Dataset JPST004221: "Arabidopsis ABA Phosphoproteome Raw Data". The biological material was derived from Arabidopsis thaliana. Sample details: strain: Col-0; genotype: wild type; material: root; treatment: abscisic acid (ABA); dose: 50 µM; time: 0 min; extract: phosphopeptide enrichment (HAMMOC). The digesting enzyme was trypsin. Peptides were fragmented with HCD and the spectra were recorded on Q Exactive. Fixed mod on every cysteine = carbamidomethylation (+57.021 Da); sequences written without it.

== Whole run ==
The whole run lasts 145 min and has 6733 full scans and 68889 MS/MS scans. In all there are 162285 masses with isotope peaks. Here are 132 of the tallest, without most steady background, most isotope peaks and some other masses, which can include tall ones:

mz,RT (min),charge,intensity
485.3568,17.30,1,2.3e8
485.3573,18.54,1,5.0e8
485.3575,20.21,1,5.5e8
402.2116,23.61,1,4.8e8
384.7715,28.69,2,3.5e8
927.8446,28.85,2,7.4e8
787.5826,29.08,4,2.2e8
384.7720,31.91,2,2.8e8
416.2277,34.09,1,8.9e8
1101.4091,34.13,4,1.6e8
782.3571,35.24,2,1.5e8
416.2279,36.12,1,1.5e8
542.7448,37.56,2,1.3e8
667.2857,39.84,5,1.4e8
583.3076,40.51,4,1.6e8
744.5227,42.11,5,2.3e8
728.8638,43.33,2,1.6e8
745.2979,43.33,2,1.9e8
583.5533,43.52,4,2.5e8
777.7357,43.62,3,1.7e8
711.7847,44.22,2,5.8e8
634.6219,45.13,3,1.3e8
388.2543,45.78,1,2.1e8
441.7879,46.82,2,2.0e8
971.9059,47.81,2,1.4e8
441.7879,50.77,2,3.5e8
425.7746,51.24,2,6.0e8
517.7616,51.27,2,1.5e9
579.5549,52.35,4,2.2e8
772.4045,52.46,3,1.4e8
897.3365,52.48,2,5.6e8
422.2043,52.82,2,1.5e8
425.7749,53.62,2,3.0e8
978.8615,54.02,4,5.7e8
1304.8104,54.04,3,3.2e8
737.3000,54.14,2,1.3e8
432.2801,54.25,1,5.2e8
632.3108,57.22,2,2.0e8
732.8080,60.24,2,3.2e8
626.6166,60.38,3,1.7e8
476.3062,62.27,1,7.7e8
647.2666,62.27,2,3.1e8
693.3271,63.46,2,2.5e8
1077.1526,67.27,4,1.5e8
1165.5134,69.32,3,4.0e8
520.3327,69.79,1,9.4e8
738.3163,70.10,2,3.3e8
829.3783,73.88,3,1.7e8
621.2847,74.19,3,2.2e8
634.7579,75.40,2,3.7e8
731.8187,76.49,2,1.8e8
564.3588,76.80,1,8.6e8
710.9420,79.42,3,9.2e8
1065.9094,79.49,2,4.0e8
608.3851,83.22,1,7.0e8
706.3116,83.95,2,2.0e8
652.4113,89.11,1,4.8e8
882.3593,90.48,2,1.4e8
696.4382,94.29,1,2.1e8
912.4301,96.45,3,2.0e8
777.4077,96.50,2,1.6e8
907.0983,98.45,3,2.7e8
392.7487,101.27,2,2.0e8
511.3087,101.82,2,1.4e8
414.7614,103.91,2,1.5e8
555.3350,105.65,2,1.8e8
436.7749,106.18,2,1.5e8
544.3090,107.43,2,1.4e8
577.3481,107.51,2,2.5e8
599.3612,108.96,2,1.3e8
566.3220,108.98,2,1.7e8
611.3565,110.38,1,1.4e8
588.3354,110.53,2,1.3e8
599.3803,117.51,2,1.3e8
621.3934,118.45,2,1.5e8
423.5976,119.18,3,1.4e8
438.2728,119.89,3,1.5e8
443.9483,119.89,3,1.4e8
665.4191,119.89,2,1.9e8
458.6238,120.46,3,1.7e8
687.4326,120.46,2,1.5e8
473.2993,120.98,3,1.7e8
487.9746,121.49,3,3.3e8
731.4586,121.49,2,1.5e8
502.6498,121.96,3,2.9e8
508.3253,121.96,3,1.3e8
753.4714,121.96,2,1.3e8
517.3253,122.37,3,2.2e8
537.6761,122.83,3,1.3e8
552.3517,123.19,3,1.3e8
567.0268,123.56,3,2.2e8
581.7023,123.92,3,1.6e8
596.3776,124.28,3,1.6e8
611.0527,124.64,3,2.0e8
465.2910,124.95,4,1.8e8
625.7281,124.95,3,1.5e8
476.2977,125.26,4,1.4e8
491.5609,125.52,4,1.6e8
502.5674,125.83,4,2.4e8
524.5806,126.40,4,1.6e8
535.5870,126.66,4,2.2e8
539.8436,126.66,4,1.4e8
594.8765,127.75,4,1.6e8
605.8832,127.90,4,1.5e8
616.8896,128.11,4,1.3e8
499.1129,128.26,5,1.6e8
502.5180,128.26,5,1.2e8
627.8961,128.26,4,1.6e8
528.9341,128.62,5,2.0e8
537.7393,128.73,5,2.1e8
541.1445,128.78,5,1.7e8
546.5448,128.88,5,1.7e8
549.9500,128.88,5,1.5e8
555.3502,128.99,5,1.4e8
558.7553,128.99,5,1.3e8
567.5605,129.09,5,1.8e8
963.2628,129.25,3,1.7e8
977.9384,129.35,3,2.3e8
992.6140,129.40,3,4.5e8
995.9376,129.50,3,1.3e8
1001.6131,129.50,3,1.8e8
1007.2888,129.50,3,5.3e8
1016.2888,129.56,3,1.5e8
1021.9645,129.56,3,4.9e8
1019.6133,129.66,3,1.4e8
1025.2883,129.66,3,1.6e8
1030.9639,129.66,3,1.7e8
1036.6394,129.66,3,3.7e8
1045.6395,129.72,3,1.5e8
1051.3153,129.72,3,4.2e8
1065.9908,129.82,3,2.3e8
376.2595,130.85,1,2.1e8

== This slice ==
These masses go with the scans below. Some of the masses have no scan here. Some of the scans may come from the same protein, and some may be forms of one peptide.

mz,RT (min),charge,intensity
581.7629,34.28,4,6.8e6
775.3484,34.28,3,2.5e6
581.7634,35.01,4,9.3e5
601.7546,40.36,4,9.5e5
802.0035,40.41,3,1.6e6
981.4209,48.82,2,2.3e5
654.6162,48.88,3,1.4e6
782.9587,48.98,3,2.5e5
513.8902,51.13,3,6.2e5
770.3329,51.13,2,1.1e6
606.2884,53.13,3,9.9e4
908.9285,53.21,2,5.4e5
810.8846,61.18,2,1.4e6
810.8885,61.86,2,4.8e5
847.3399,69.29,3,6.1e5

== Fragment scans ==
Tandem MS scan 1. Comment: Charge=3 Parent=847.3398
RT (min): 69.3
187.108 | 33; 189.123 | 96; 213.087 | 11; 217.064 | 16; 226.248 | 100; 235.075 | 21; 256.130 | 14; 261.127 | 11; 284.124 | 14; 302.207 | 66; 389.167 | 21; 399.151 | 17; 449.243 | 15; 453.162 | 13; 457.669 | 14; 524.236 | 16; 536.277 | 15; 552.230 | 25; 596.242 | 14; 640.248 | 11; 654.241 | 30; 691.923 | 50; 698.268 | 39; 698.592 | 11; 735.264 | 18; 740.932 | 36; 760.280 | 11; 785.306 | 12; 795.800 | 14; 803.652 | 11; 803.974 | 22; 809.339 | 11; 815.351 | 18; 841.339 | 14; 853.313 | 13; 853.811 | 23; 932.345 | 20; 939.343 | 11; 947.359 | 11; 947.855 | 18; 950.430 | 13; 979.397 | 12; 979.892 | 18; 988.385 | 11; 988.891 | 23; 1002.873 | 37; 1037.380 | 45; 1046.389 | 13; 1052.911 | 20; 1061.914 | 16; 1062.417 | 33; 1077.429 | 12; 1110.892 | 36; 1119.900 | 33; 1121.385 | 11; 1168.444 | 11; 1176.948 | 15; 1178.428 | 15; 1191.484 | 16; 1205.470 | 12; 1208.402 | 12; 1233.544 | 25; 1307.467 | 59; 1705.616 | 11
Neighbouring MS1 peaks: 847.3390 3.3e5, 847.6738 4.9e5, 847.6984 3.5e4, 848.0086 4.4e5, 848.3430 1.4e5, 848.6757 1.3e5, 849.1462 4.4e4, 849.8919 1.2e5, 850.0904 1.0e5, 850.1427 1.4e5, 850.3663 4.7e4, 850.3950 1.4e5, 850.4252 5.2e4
Possible sequences:
- VSSDY[Phospho]SSDKEEPDADGGGQSM[Oxidation]LGL (uncertain)
- VSSDYSS[Phospho]DKEEPDADGGGQSM[Oxidation]LGL (outside chance)
- VSSDYS[Phospho]SDKEEPDADGGGQSM[Oxidation]LGL (outside chance)
These differ only in where the modification sits.
Protein: Protein-lysine N-methyltransferase AT9943_LOCUS4789 (AT9943_LOCUS4789, A0A7G2E4J1)
Labelled peaks under the best match: y(2) at 189.123; y(3) at 302.207; y(4) at 449.243; y(5) at 536.277; y(10) at 950.430; y(13) at 1233.544; y(22)+++ at 785.306; b(2) at 187.108; b(4) at 389.167; b(10) at 1178.428; b(11) at 1307.467; b(11)++ at 654.241; b(13)++ at 760.280; b(14)++ at 795.800; b(15) at 1705.616; b(15)++ at 853.313; b(19)++ at 1002.873; b(20)++ at 1046.389; b(21)++ at 1119.900; y(22)-H2O++ at 1168.444; b(3)-H2O at 256.130; b(20)-H2O++ at 1037.380; b(21)-H2O++ at 1110.892; parent-H2O+++ at 841.339; int PD at 213.087; int SM[Oxidation]-H2O at 217.064; int SM[Oxidation] at 235.075; int M[Oxidation]L at 261.127; int PDA at 284.124; int PDAD at 399.151; b(15)++ isotope at 853.811

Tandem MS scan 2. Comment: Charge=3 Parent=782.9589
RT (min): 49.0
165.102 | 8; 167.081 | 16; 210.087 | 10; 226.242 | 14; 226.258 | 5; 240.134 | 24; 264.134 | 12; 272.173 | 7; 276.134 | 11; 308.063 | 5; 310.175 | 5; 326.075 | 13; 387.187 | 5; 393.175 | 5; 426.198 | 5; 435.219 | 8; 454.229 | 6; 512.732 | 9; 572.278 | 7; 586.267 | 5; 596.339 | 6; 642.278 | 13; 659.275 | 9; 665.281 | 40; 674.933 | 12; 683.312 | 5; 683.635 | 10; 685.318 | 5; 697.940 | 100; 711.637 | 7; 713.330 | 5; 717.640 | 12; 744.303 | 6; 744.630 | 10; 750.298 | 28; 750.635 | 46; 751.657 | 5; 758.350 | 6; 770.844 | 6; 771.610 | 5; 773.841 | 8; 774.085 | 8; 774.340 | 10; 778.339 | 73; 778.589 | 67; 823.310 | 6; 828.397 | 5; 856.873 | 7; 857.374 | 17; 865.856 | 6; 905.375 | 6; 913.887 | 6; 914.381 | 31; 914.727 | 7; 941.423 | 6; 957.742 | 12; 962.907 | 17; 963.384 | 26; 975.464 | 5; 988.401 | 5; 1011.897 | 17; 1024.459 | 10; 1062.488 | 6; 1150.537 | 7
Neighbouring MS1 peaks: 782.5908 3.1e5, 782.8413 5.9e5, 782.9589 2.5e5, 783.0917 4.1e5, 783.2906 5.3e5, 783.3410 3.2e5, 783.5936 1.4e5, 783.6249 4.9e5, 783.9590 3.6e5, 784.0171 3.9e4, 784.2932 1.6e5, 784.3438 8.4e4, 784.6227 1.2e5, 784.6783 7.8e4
Possible sequences: unknown

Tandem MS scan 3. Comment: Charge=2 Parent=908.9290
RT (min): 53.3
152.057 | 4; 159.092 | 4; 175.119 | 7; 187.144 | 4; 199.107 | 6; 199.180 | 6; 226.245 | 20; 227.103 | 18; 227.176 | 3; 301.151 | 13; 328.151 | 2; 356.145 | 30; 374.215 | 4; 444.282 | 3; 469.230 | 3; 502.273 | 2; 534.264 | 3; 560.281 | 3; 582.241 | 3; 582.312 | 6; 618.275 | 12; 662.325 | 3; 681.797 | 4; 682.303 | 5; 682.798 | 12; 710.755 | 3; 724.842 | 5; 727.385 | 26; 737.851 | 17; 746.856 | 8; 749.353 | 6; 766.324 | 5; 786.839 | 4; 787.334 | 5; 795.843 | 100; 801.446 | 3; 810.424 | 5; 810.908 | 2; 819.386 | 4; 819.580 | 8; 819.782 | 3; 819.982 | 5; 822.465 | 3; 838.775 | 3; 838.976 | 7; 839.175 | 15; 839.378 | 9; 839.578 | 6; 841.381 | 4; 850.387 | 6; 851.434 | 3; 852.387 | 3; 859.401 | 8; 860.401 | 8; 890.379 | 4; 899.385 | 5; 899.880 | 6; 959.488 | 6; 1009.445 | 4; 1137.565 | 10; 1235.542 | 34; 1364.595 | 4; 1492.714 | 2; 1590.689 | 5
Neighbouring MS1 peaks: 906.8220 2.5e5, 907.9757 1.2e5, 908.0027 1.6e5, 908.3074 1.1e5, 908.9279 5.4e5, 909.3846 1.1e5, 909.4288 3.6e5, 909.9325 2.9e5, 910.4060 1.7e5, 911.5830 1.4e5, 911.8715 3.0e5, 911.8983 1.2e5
Possible sequences:
- LLPEEPETT[Phospho]PQQQAR (probable)
Protein: Protein-lysine N-methyltransferase AT9943_LOCUS4789 (AT9943_LOCUS4789, A0A7G2E4J1)
Labelled peaks: y(1) at 175.119; y(3) at 374.215; y(4) at 502.273; y(6) at 727.385; y(8) at 1009.445; y(10) at 1235.542; y(10)++ at 618.275; y(11) at 1364.595; y(11)++ at 682.798; y(13) at 1590.689; y(13)++ at 795.843; y(14)++ at 852.387; b(2) at 227.176; b(5) at 582.312; y(7)-H3PO4 at 810.424; y(10)-H3PO4 at 1137.565; y(13)-H3PO4 at 1492.714; y(13)-H3PO4++ at 746.856; y(13)-H2O++ at 786.839; y(13)-NH3++ at 787.334; a(2) at 199.180; int PE-CO at 199.107; int PE at 227.103; int PET at 328.151; int PEE at 356.145; int LPEE at 469.230; int PEEPE at 582.241

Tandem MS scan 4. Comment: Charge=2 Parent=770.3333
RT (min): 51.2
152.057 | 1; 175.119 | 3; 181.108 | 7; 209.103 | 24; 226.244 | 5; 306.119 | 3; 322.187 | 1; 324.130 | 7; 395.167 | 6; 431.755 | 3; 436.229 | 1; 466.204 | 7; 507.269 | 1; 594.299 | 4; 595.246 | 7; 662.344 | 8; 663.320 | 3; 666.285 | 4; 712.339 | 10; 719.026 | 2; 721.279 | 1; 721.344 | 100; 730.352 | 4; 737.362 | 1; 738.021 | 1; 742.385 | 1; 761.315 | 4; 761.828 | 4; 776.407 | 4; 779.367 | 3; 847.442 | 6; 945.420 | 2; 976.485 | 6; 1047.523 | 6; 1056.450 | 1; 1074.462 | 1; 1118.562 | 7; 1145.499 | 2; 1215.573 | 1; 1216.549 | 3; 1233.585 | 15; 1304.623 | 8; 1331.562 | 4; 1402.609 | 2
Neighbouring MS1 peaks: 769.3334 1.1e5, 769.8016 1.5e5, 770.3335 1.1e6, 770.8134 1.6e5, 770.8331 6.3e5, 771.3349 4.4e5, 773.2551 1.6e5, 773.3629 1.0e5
Possible sequences:
- HADAAEALS[Phospho]SANFR (probable)
Protein: Protein-lysine N-methyltransferase AT9943_LOCUS4789 (AT9943_LOCUS4789, A0A7G2E4J1)
Labelled peaks: y(1) at 175.119; y(2) at 322.187; y(3) at 436.229; y(4) at 507.269; y(5) at 594.299; y(8) at 945.420; y(9) at 1074.462; y(10) at 1145.499; y(12) at 1331.562; y(13) at 1402.609; b(2) at 209.103; b(3) at 324.130; b(4) at 395.167; b(5) at 466.204; b(6) at 595.246; b(7) at 666.285; b(8) at 779.367; y(6)-H3PO4 at 663.320; y(7)-H3PO4 at 776.407; y(8)-H3PO4 at 847.442; y(9)-H3PO4 at 976.485; y(9)-H2O at 1056.450; y(10)-H3PO4 at 1047.523; y(11)-H3PO4 at 1118.562; y(12)-H3PO4 at 1233.585; y(13)-H3PO4 at 1304.623; b(3)-H2O at 306.119; a(2) at 181.108; parent-H3PO4++ at 721.344

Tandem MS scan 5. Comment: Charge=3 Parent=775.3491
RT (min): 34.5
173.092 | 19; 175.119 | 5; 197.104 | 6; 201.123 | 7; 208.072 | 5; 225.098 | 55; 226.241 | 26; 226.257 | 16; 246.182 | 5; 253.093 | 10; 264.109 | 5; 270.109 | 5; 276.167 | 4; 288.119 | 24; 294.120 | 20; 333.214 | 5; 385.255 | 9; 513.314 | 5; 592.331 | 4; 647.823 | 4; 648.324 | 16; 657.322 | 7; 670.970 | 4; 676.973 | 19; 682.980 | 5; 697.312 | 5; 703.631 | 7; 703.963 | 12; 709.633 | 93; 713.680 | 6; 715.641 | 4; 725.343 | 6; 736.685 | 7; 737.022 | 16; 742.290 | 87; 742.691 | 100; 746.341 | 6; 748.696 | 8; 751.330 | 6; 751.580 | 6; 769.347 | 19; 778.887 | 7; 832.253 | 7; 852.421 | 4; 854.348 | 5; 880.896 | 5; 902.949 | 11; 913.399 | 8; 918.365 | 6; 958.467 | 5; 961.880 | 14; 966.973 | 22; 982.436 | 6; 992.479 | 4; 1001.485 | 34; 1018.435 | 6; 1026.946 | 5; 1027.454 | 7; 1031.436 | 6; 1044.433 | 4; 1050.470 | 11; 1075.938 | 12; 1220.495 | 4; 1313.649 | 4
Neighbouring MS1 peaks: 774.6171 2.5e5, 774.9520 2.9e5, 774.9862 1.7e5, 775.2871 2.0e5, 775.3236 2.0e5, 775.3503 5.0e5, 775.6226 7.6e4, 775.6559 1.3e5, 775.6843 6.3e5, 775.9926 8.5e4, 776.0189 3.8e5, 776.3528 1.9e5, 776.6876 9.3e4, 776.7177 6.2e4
Possible sequences:
- SHS[Phospho]QTFSRPLGHSDDTSASVK (probable)
Protein: ABC transporter B family member 6 (ABCB6, Q8LPT1)
Labelled peaks: y(2) at 246.182; y(3) at 333.214; y(6) at 592.331; y(13)++ at 657.322; y(15)++ at 778.887; y(16)++ at 852.421; y(17)++ at 902.949; y(18)++ at 966.973; y(19)++ at 1050.470; y(20)+++ at 746.341; b(2) at 225.098; y(18)-NH3++ at 958.467; y(19)-H3PO4++ at 1001.485; b(3)-H3PO4 at 294.120; a(2) at 197.104; parent-H3PO4+++ at 742.691; parent-H2O+++ at 769.347

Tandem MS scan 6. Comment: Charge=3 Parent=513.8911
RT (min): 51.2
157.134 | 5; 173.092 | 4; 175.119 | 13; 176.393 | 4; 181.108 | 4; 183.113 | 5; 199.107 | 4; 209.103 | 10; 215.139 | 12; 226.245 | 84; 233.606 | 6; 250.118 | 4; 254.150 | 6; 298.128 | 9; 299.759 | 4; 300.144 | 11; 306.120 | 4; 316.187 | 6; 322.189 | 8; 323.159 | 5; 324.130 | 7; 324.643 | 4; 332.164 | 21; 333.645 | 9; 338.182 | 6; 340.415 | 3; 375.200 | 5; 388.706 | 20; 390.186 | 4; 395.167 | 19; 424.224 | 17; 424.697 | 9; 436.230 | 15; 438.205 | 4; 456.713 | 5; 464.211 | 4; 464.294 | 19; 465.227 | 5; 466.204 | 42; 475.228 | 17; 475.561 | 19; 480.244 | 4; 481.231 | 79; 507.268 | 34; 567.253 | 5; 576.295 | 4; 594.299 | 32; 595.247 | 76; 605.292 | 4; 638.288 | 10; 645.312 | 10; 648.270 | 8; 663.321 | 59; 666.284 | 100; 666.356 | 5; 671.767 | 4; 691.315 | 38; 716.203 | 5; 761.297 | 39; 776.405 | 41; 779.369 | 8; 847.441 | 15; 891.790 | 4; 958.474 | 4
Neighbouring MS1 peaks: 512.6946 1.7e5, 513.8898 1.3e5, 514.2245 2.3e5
Same neutral mass as scan 4, at another charge and at about the same time. Shared peaks include that scan's b(6), b(7), b(8), y(1), y(2), y(3), y(4) and y(5).
Possible sequences:
- HADAAEALS[Phospho]SANFR (secure)
Protein: Protein-lysine N-methyltransferase AT9943_LOCUS4789 (AT9943_LOCUS4789, A0A7G2E4J1)
Labelled peaks: y(1) at 175.119; y(2) at 322.189; y(3) at 436.230; y(4) at 507.268; y(5) at 594.299; y(6) at 761.297; b(2) at 209.103; b(3) at 324.130; b(4) at 395.167; b(5) at 466.204; b(5)++ at 233.606; b(6) at 595.247; b(6)++ at 298.128; b(7) at 666.284; b(7)++ at 333.645; b(8) at 779.369; b(8)++ at 390.186; y(5)-H2O at 576.295; y(6)-H3PO4 at 663.321; y(6)-H3PO4++ at 332.164; y(7)-H3PO4 at 776.405; y(7)-H3PO4++ at 388.706; y(8)-H3PO4 at 847.441; y(8)-H3PO4++ at 424.224; y(8)-H2O++ at 464.211; b(3)-H2O at 306.120; b(7)-H2O at 648.270; b(7)-H2O++ at 324.643; b(9)-H3PO4++ at 424.697; a(2) at 181.108; a(6) at 567.253; a(7) at 638.288; parent-H3PO4+++ at 481.231

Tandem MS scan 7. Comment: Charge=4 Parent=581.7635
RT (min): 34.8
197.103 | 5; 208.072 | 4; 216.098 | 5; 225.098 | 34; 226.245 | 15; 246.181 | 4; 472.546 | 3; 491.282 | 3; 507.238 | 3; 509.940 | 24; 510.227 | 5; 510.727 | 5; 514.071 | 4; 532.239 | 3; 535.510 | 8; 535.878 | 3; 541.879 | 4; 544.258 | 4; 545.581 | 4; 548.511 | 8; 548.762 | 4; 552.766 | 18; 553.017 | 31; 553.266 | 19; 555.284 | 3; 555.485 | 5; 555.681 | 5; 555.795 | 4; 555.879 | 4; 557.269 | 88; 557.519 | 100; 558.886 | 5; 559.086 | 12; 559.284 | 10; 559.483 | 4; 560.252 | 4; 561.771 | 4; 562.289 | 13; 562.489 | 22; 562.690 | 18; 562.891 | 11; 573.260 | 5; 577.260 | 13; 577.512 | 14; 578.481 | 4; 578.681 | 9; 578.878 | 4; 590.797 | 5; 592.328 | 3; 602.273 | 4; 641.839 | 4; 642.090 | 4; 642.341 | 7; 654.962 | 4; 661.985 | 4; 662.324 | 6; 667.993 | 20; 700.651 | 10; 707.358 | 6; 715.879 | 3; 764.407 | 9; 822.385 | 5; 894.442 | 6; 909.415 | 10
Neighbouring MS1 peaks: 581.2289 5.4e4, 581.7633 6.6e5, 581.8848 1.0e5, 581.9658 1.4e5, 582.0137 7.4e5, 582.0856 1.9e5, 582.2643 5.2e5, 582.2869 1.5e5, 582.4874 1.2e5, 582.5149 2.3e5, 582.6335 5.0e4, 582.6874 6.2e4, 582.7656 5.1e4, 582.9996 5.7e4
Possible sequences:
- SHS[Phospho]QTFSRPLGHSDDTSASVK (uncertain)
- SHSQTFS[Phospho]RPLGHSDDTSASVK (outside chance)
- SHSQT[Phospho]FSRPLGHSDDTSASVK (outside chance)
These differ only in where the modification sits.
Protein: ABC transporter B family member 6 (ABCB6, Q8LPT1)
Labelled peaks under the best match: y(2) at 246.181; y(5) at 491.282; y(6) at 592.328; y(7) at 707.358; y(8) at 822.385; y(9) at 909.415; y(19)+++ at 700.651; b(2) at 225.098; b(12)+++ at 472.546; b(10)-H3PO4++ at 562.289; b(10)-H2O++ at 602.273; b(11)-H3PO4++ at 590.797; a(2) at 197.103; parent-H3PO4++++ at 557.269; parent-H2O++++ at 577.260; parent-NH3++++ at 577.512; parent-H3PO4++++ isotope at 557.519

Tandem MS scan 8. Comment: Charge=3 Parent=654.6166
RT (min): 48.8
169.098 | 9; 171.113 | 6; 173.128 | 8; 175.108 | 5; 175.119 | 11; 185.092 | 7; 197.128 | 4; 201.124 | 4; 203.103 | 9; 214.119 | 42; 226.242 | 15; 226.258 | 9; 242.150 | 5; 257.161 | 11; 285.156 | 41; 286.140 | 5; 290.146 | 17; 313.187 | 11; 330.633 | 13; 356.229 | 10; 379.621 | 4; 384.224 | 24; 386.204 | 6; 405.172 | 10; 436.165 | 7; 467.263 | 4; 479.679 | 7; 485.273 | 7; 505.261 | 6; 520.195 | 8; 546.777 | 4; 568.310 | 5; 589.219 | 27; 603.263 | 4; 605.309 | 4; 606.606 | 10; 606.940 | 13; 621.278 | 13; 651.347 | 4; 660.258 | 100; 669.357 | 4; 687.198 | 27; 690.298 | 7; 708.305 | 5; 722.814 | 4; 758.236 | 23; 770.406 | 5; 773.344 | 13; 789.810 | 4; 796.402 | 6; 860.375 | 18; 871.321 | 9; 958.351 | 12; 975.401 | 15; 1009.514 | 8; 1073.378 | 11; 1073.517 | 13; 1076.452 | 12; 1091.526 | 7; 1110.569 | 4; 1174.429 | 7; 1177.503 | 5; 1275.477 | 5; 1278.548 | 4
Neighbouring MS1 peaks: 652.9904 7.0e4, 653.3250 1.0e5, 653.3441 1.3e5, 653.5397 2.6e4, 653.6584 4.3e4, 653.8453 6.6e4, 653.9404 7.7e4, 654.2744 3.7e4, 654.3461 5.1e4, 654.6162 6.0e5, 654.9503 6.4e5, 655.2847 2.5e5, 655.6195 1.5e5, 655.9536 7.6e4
Possible sequences:
- AAAAVTTTTTDSLAS[Phospho]DDDR (secure)
Protein: Protein-lysine N-methyltransferase AT9943_LOCUS4789 (AT9943_LOCUS4789, A0A7G2E4J1)
Labelled peaks: y(1) at 175.119; y(2) at 290.146; y(3) at 405.172; y(4) at 520.195; y(5) at 687.198; y(6) at 758.236; y(6)++ at 379.621; y(7) at 871.321; y(7)++ at 436.165; y(8) at 958.351; y(8)++ at 479.679; y(9) at 1073.378; y(10) at 1174.429; y(11) at 1275.477; y(14)++ at 789.810; b(3) at 214.119; b(4) at 285.156; b(5) at 384.224; b(6) at 485.273; b(12) at 1091.526; y(5)-H3PO4 at 589.219; y(6)-H3PO4 at 660.258; y(6)-H3PO4++ at 330.633; y(7)-H3PO4 at 773.344; y(8)-H3PO4 at 860.375; y(9)-H3PO4 at 975.401; y(10)-H3PO4 at 1076.452; y(11)-H3PO4 at 1177.503; y(12)-H3PO4 at 1278.548; y(13)-H3PO4++ at 690.298; b(6)-H2O at 467.263; b(7)-H2O at 568.310; b(8)-H2O at 669.357; b(9)-H2O at 770.406; b(12)-H2O at 1073.517; a(4) at 257.161; a(5) at 356.229; int AV at 171.113; int VT-CO at 173.128; int TT-CO at 175.108; int TT-H2O at 185.092; int VT at 201.124; int TT at 203.103; int AAV at 242.150; int AAAV at 313.187

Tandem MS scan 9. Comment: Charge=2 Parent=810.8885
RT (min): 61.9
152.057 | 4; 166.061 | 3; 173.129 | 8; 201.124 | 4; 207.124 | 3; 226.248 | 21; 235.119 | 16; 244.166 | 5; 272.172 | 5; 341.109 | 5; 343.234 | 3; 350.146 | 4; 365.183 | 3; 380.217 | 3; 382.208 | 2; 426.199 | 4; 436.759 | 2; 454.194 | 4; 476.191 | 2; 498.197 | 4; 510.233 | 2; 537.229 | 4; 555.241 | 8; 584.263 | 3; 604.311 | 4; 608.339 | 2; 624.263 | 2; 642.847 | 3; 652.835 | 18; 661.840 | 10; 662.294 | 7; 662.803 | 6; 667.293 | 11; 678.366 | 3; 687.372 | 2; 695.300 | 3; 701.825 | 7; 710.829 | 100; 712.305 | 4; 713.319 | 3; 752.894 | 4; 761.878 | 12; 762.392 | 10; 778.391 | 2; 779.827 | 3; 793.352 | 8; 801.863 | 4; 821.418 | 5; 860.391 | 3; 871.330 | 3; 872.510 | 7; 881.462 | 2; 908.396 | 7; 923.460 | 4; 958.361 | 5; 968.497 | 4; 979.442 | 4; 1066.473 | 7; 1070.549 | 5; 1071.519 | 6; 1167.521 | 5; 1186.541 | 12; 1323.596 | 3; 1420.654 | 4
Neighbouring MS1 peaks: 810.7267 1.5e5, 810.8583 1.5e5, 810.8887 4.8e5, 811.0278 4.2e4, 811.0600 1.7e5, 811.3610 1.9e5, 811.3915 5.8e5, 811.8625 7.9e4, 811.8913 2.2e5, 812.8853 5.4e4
Possible sequences:
- TVPHDYSPLISS[Phospho]PK (favoured)
- TVPHDYSPLIS[Phospho]SPK (outside chance)
These differ only in where the modification sits.
Protein: Uncharacterized protein (At1g74780, A0A5S9WUE9)
Labelled peaks under the best match: y(2) at 244.166; y(4) at 498.197; y(7) at 821.418; y(9) at 1071.519; y(10) at 1186.541; y(11) at 1323.596; y(12) at 1420.654; y(12)++ at 710.829; b(2) at 201.124; b(6) at 713.319; y(12)-H3PO4++ at 661.840; y(12)-H2O++ at 701.825; a(2) at 173.129; int PH-CO at 207.124; int PH at 235.119; int PHD at 350.146

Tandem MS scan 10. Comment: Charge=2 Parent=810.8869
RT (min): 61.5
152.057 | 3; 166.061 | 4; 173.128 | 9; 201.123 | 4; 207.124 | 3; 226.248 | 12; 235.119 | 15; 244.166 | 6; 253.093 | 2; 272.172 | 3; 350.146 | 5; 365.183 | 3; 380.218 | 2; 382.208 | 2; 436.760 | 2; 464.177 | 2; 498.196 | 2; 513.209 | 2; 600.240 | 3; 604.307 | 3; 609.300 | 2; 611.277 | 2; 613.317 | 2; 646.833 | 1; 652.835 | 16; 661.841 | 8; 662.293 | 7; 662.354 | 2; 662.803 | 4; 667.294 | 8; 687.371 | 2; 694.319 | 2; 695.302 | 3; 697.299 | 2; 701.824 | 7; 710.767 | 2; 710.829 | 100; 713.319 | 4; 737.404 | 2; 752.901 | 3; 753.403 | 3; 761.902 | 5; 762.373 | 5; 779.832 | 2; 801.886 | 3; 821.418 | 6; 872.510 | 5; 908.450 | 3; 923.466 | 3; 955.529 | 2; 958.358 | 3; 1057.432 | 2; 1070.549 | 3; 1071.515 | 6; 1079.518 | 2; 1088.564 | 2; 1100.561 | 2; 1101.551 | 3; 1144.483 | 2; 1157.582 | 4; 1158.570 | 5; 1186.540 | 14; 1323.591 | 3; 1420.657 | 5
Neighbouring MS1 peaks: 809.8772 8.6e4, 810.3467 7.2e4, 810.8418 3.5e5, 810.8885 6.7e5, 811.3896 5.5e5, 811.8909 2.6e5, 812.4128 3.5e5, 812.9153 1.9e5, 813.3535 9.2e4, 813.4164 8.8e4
Possible sequences:
- TVPHDYSPLISS[Phospho]PK (favoured)
- TVPHDYSPLIS[Phospho]SPK (outside chance)
These differ only in where the modification sits.
Protein: Uncharacterized protein (At1g74780, A0A5S9WUE9)
Labelled peaks under the best match: y(2) at 244.166; y(4) at 498.196; y(5) at 611.277; y(7) at 821.418; y(8) at 908.450; y(9) at 1071.515; y(10) at 1186.540; y(11) at 1323.591; y(12) at 1420.657; y(12)++ at 710.829; b(2) at 201.123; b(6) at 713.319; y(10)-H3PO4 at 1088.564; y(11)-H3PO4++ at 613.317; y(12)-H3PO4++ at 661.841; y(12)-H2O++ at 701.824; a(2) at 173.128; parent-H3PO4++ at 761.902; parent-H2O++ at 801.886; int PH-CO at 207.124; int PH at 235.119; int HD at 253.093; int PHD at 350.146; int PHDY at 513.209; int PHDYS at 600.240

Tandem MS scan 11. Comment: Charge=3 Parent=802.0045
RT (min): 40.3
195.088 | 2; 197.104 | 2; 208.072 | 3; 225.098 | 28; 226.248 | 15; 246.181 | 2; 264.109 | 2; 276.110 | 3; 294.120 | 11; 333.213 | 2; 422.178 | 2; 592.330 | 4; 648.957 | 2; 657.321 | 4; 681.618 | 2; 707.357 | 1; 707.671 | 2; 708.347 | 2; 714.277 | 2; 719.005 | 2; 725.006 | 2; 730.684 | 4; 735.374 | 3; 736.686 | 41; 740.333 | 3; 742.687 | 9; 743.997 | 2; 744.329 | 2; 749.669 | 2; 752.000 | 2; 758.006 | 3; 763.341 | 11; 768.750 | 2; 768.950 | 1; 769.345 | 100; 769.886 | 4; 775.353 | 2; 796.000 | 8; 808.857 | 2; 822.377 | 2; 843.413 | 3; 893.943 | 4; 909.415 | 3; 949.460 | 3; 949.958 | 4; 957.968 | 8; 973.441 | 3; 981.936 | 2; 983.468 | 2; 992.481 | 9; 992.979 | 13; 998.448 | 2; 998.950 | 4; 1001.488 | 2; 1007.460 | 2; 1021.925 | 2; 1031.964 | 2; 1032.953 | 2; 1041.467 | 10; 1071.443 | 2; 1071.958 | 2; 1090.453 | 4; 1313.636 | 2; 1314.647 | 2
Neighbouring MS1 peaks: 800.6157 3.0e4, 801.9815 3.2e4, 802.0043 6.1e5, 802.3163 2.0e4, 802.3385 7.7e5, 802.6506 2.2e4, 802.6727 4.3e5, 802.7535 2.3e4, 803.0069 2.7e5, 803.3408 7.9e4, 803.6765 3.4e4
Compared with scan 5, this peptide measures about 79.97 Da heavier. The peaks in common include that scan's b(2), y(2), y(3), y(6) and y(13)++. Moved by the same mass, divided by the ion's charge: scan 5's y(19)++ to 1090.453.
Possible sequences:
- SHS[Phospho]QTFS[Phospho]RPLGHSDDTSASVK (probable)
Protein: ABC transporter B family member 6 (ABCB6, Q8LPT1)
Labelled peaks: y(2) at 246.181; y(3) at 333.213; y(6) at 592.330; y(7) at 707.357; y(8) at 822.377; y(9) at 909.415; y(13) at 1313.636; y(13)++ at 657.321; y(14)++ at 735.374; y(19)++ at 1090.453; b(2) at 225.098; y(15)-H3PO4++ at 769.886; y(16)-H3PO4++ at 843.413; y(17)-H3PO4++ at 893.943; y(18)-H3PO4++ at 957.968; y(18)-NH3++ at 998.448; y(19)-H3PO4++ at 1041.467; b(3)-H3PO4 at 294.120; b(4)-H3PO4 at 422.178; a(2) at 197.104; parent-H3PO4+++ at 769.345; parent-H2O+++ at 796.000; int GH at 195.088; y(18)-NH3++ isotope at 998.950; y(13) isotope at 1314.647

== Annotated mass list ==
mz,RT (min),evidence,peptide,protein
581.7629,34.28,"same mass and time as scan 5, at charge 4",SHS[Phospho]QTFSRPLGHSDDTSASVK,ABCB6
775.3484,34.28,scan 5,SHS[Phospho]QTFSRPLGHSDDTSASVK,ABCB6
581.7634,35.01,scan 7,SHS[Phospho]QTFSRPLGHSDDTSASVK (site uncertain),ABCB6
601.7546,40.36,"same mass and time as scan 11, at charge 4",SHS[Phospho]QTFS[Phospho]RPLGHSDDTSASVK,ABCB6
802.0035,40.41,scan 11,SHS[Phospho]QTFS[Phospho]RPLGHSDDTSASVK,ABCB6
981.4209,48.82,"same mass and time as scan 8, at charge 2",AAAAVTTTTTDSLAS[Phospho]DDDR,Protein-lysine N-methyltransferase AT9943_LOCUS4789 (A0A7G2E4J1)
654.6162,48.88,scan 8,AAAAVTTTTTDSLAS[Phospho]DDDR,Protein-lysine N-methyltransferase AT9943_LOCUS4789 (A0A7G2E4J1)
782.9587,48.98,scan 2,no label,-
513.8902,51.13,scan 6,HADAAEALS[Phospho]SANFR,Protein-lysine N-methyltransferase AT9943_LOCUS4789 (A0A7G2E4J1)
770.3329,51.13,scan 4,HADAAEALS[Phospho]SANFR,Protein-lysine N-methyltransferase AT9943_LOCUS4789 (A0A7G2E4J1)
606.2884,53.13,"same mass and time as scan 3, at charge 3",LLPEEPETT[Phospho]PQQQAR,Protein-lysine N-methyltransferase AT9943_LOCUS4789 (A0A7G2E4J1)
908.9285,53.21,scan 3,LLPEEPETT[Phospho]PQQQAR,Protein-lysine N-methyltransferase AT9943_LOCUS4789 (A0A7G2E4J1)
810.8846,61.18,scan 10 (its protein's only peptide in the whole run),TVPHDYSPLISS[Phospho]PK (site uncertain),Uncharacterized protein (A0A5S9WUE9) (rests on one peptide)
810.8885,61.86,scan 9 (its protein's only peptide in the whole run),TVPHDYSPLISS[Phospho]PK (site uncertain),Uncharacterized protein (A0A5S9WUE9) (rests on one peptide)
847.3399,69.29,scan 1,VSSDY[Phospho]SSDKEEPDADGGGQSM[Oxidation]LGL (site uncertain),Protein-lysine N-methyltransferase AT9943_LOCUS4789 (A0A7G2E4J1)

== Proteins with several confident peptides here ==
- Scans 1, 3, 4, 6 and 8: 4 peptides of Protein-lysine N-methyltransferase AT9943_LOCUS4789 (AT9943_LOCUS4789, A0A7G2E4J1). These scans cover residues 6-39 and 62-99 of its 623 residues.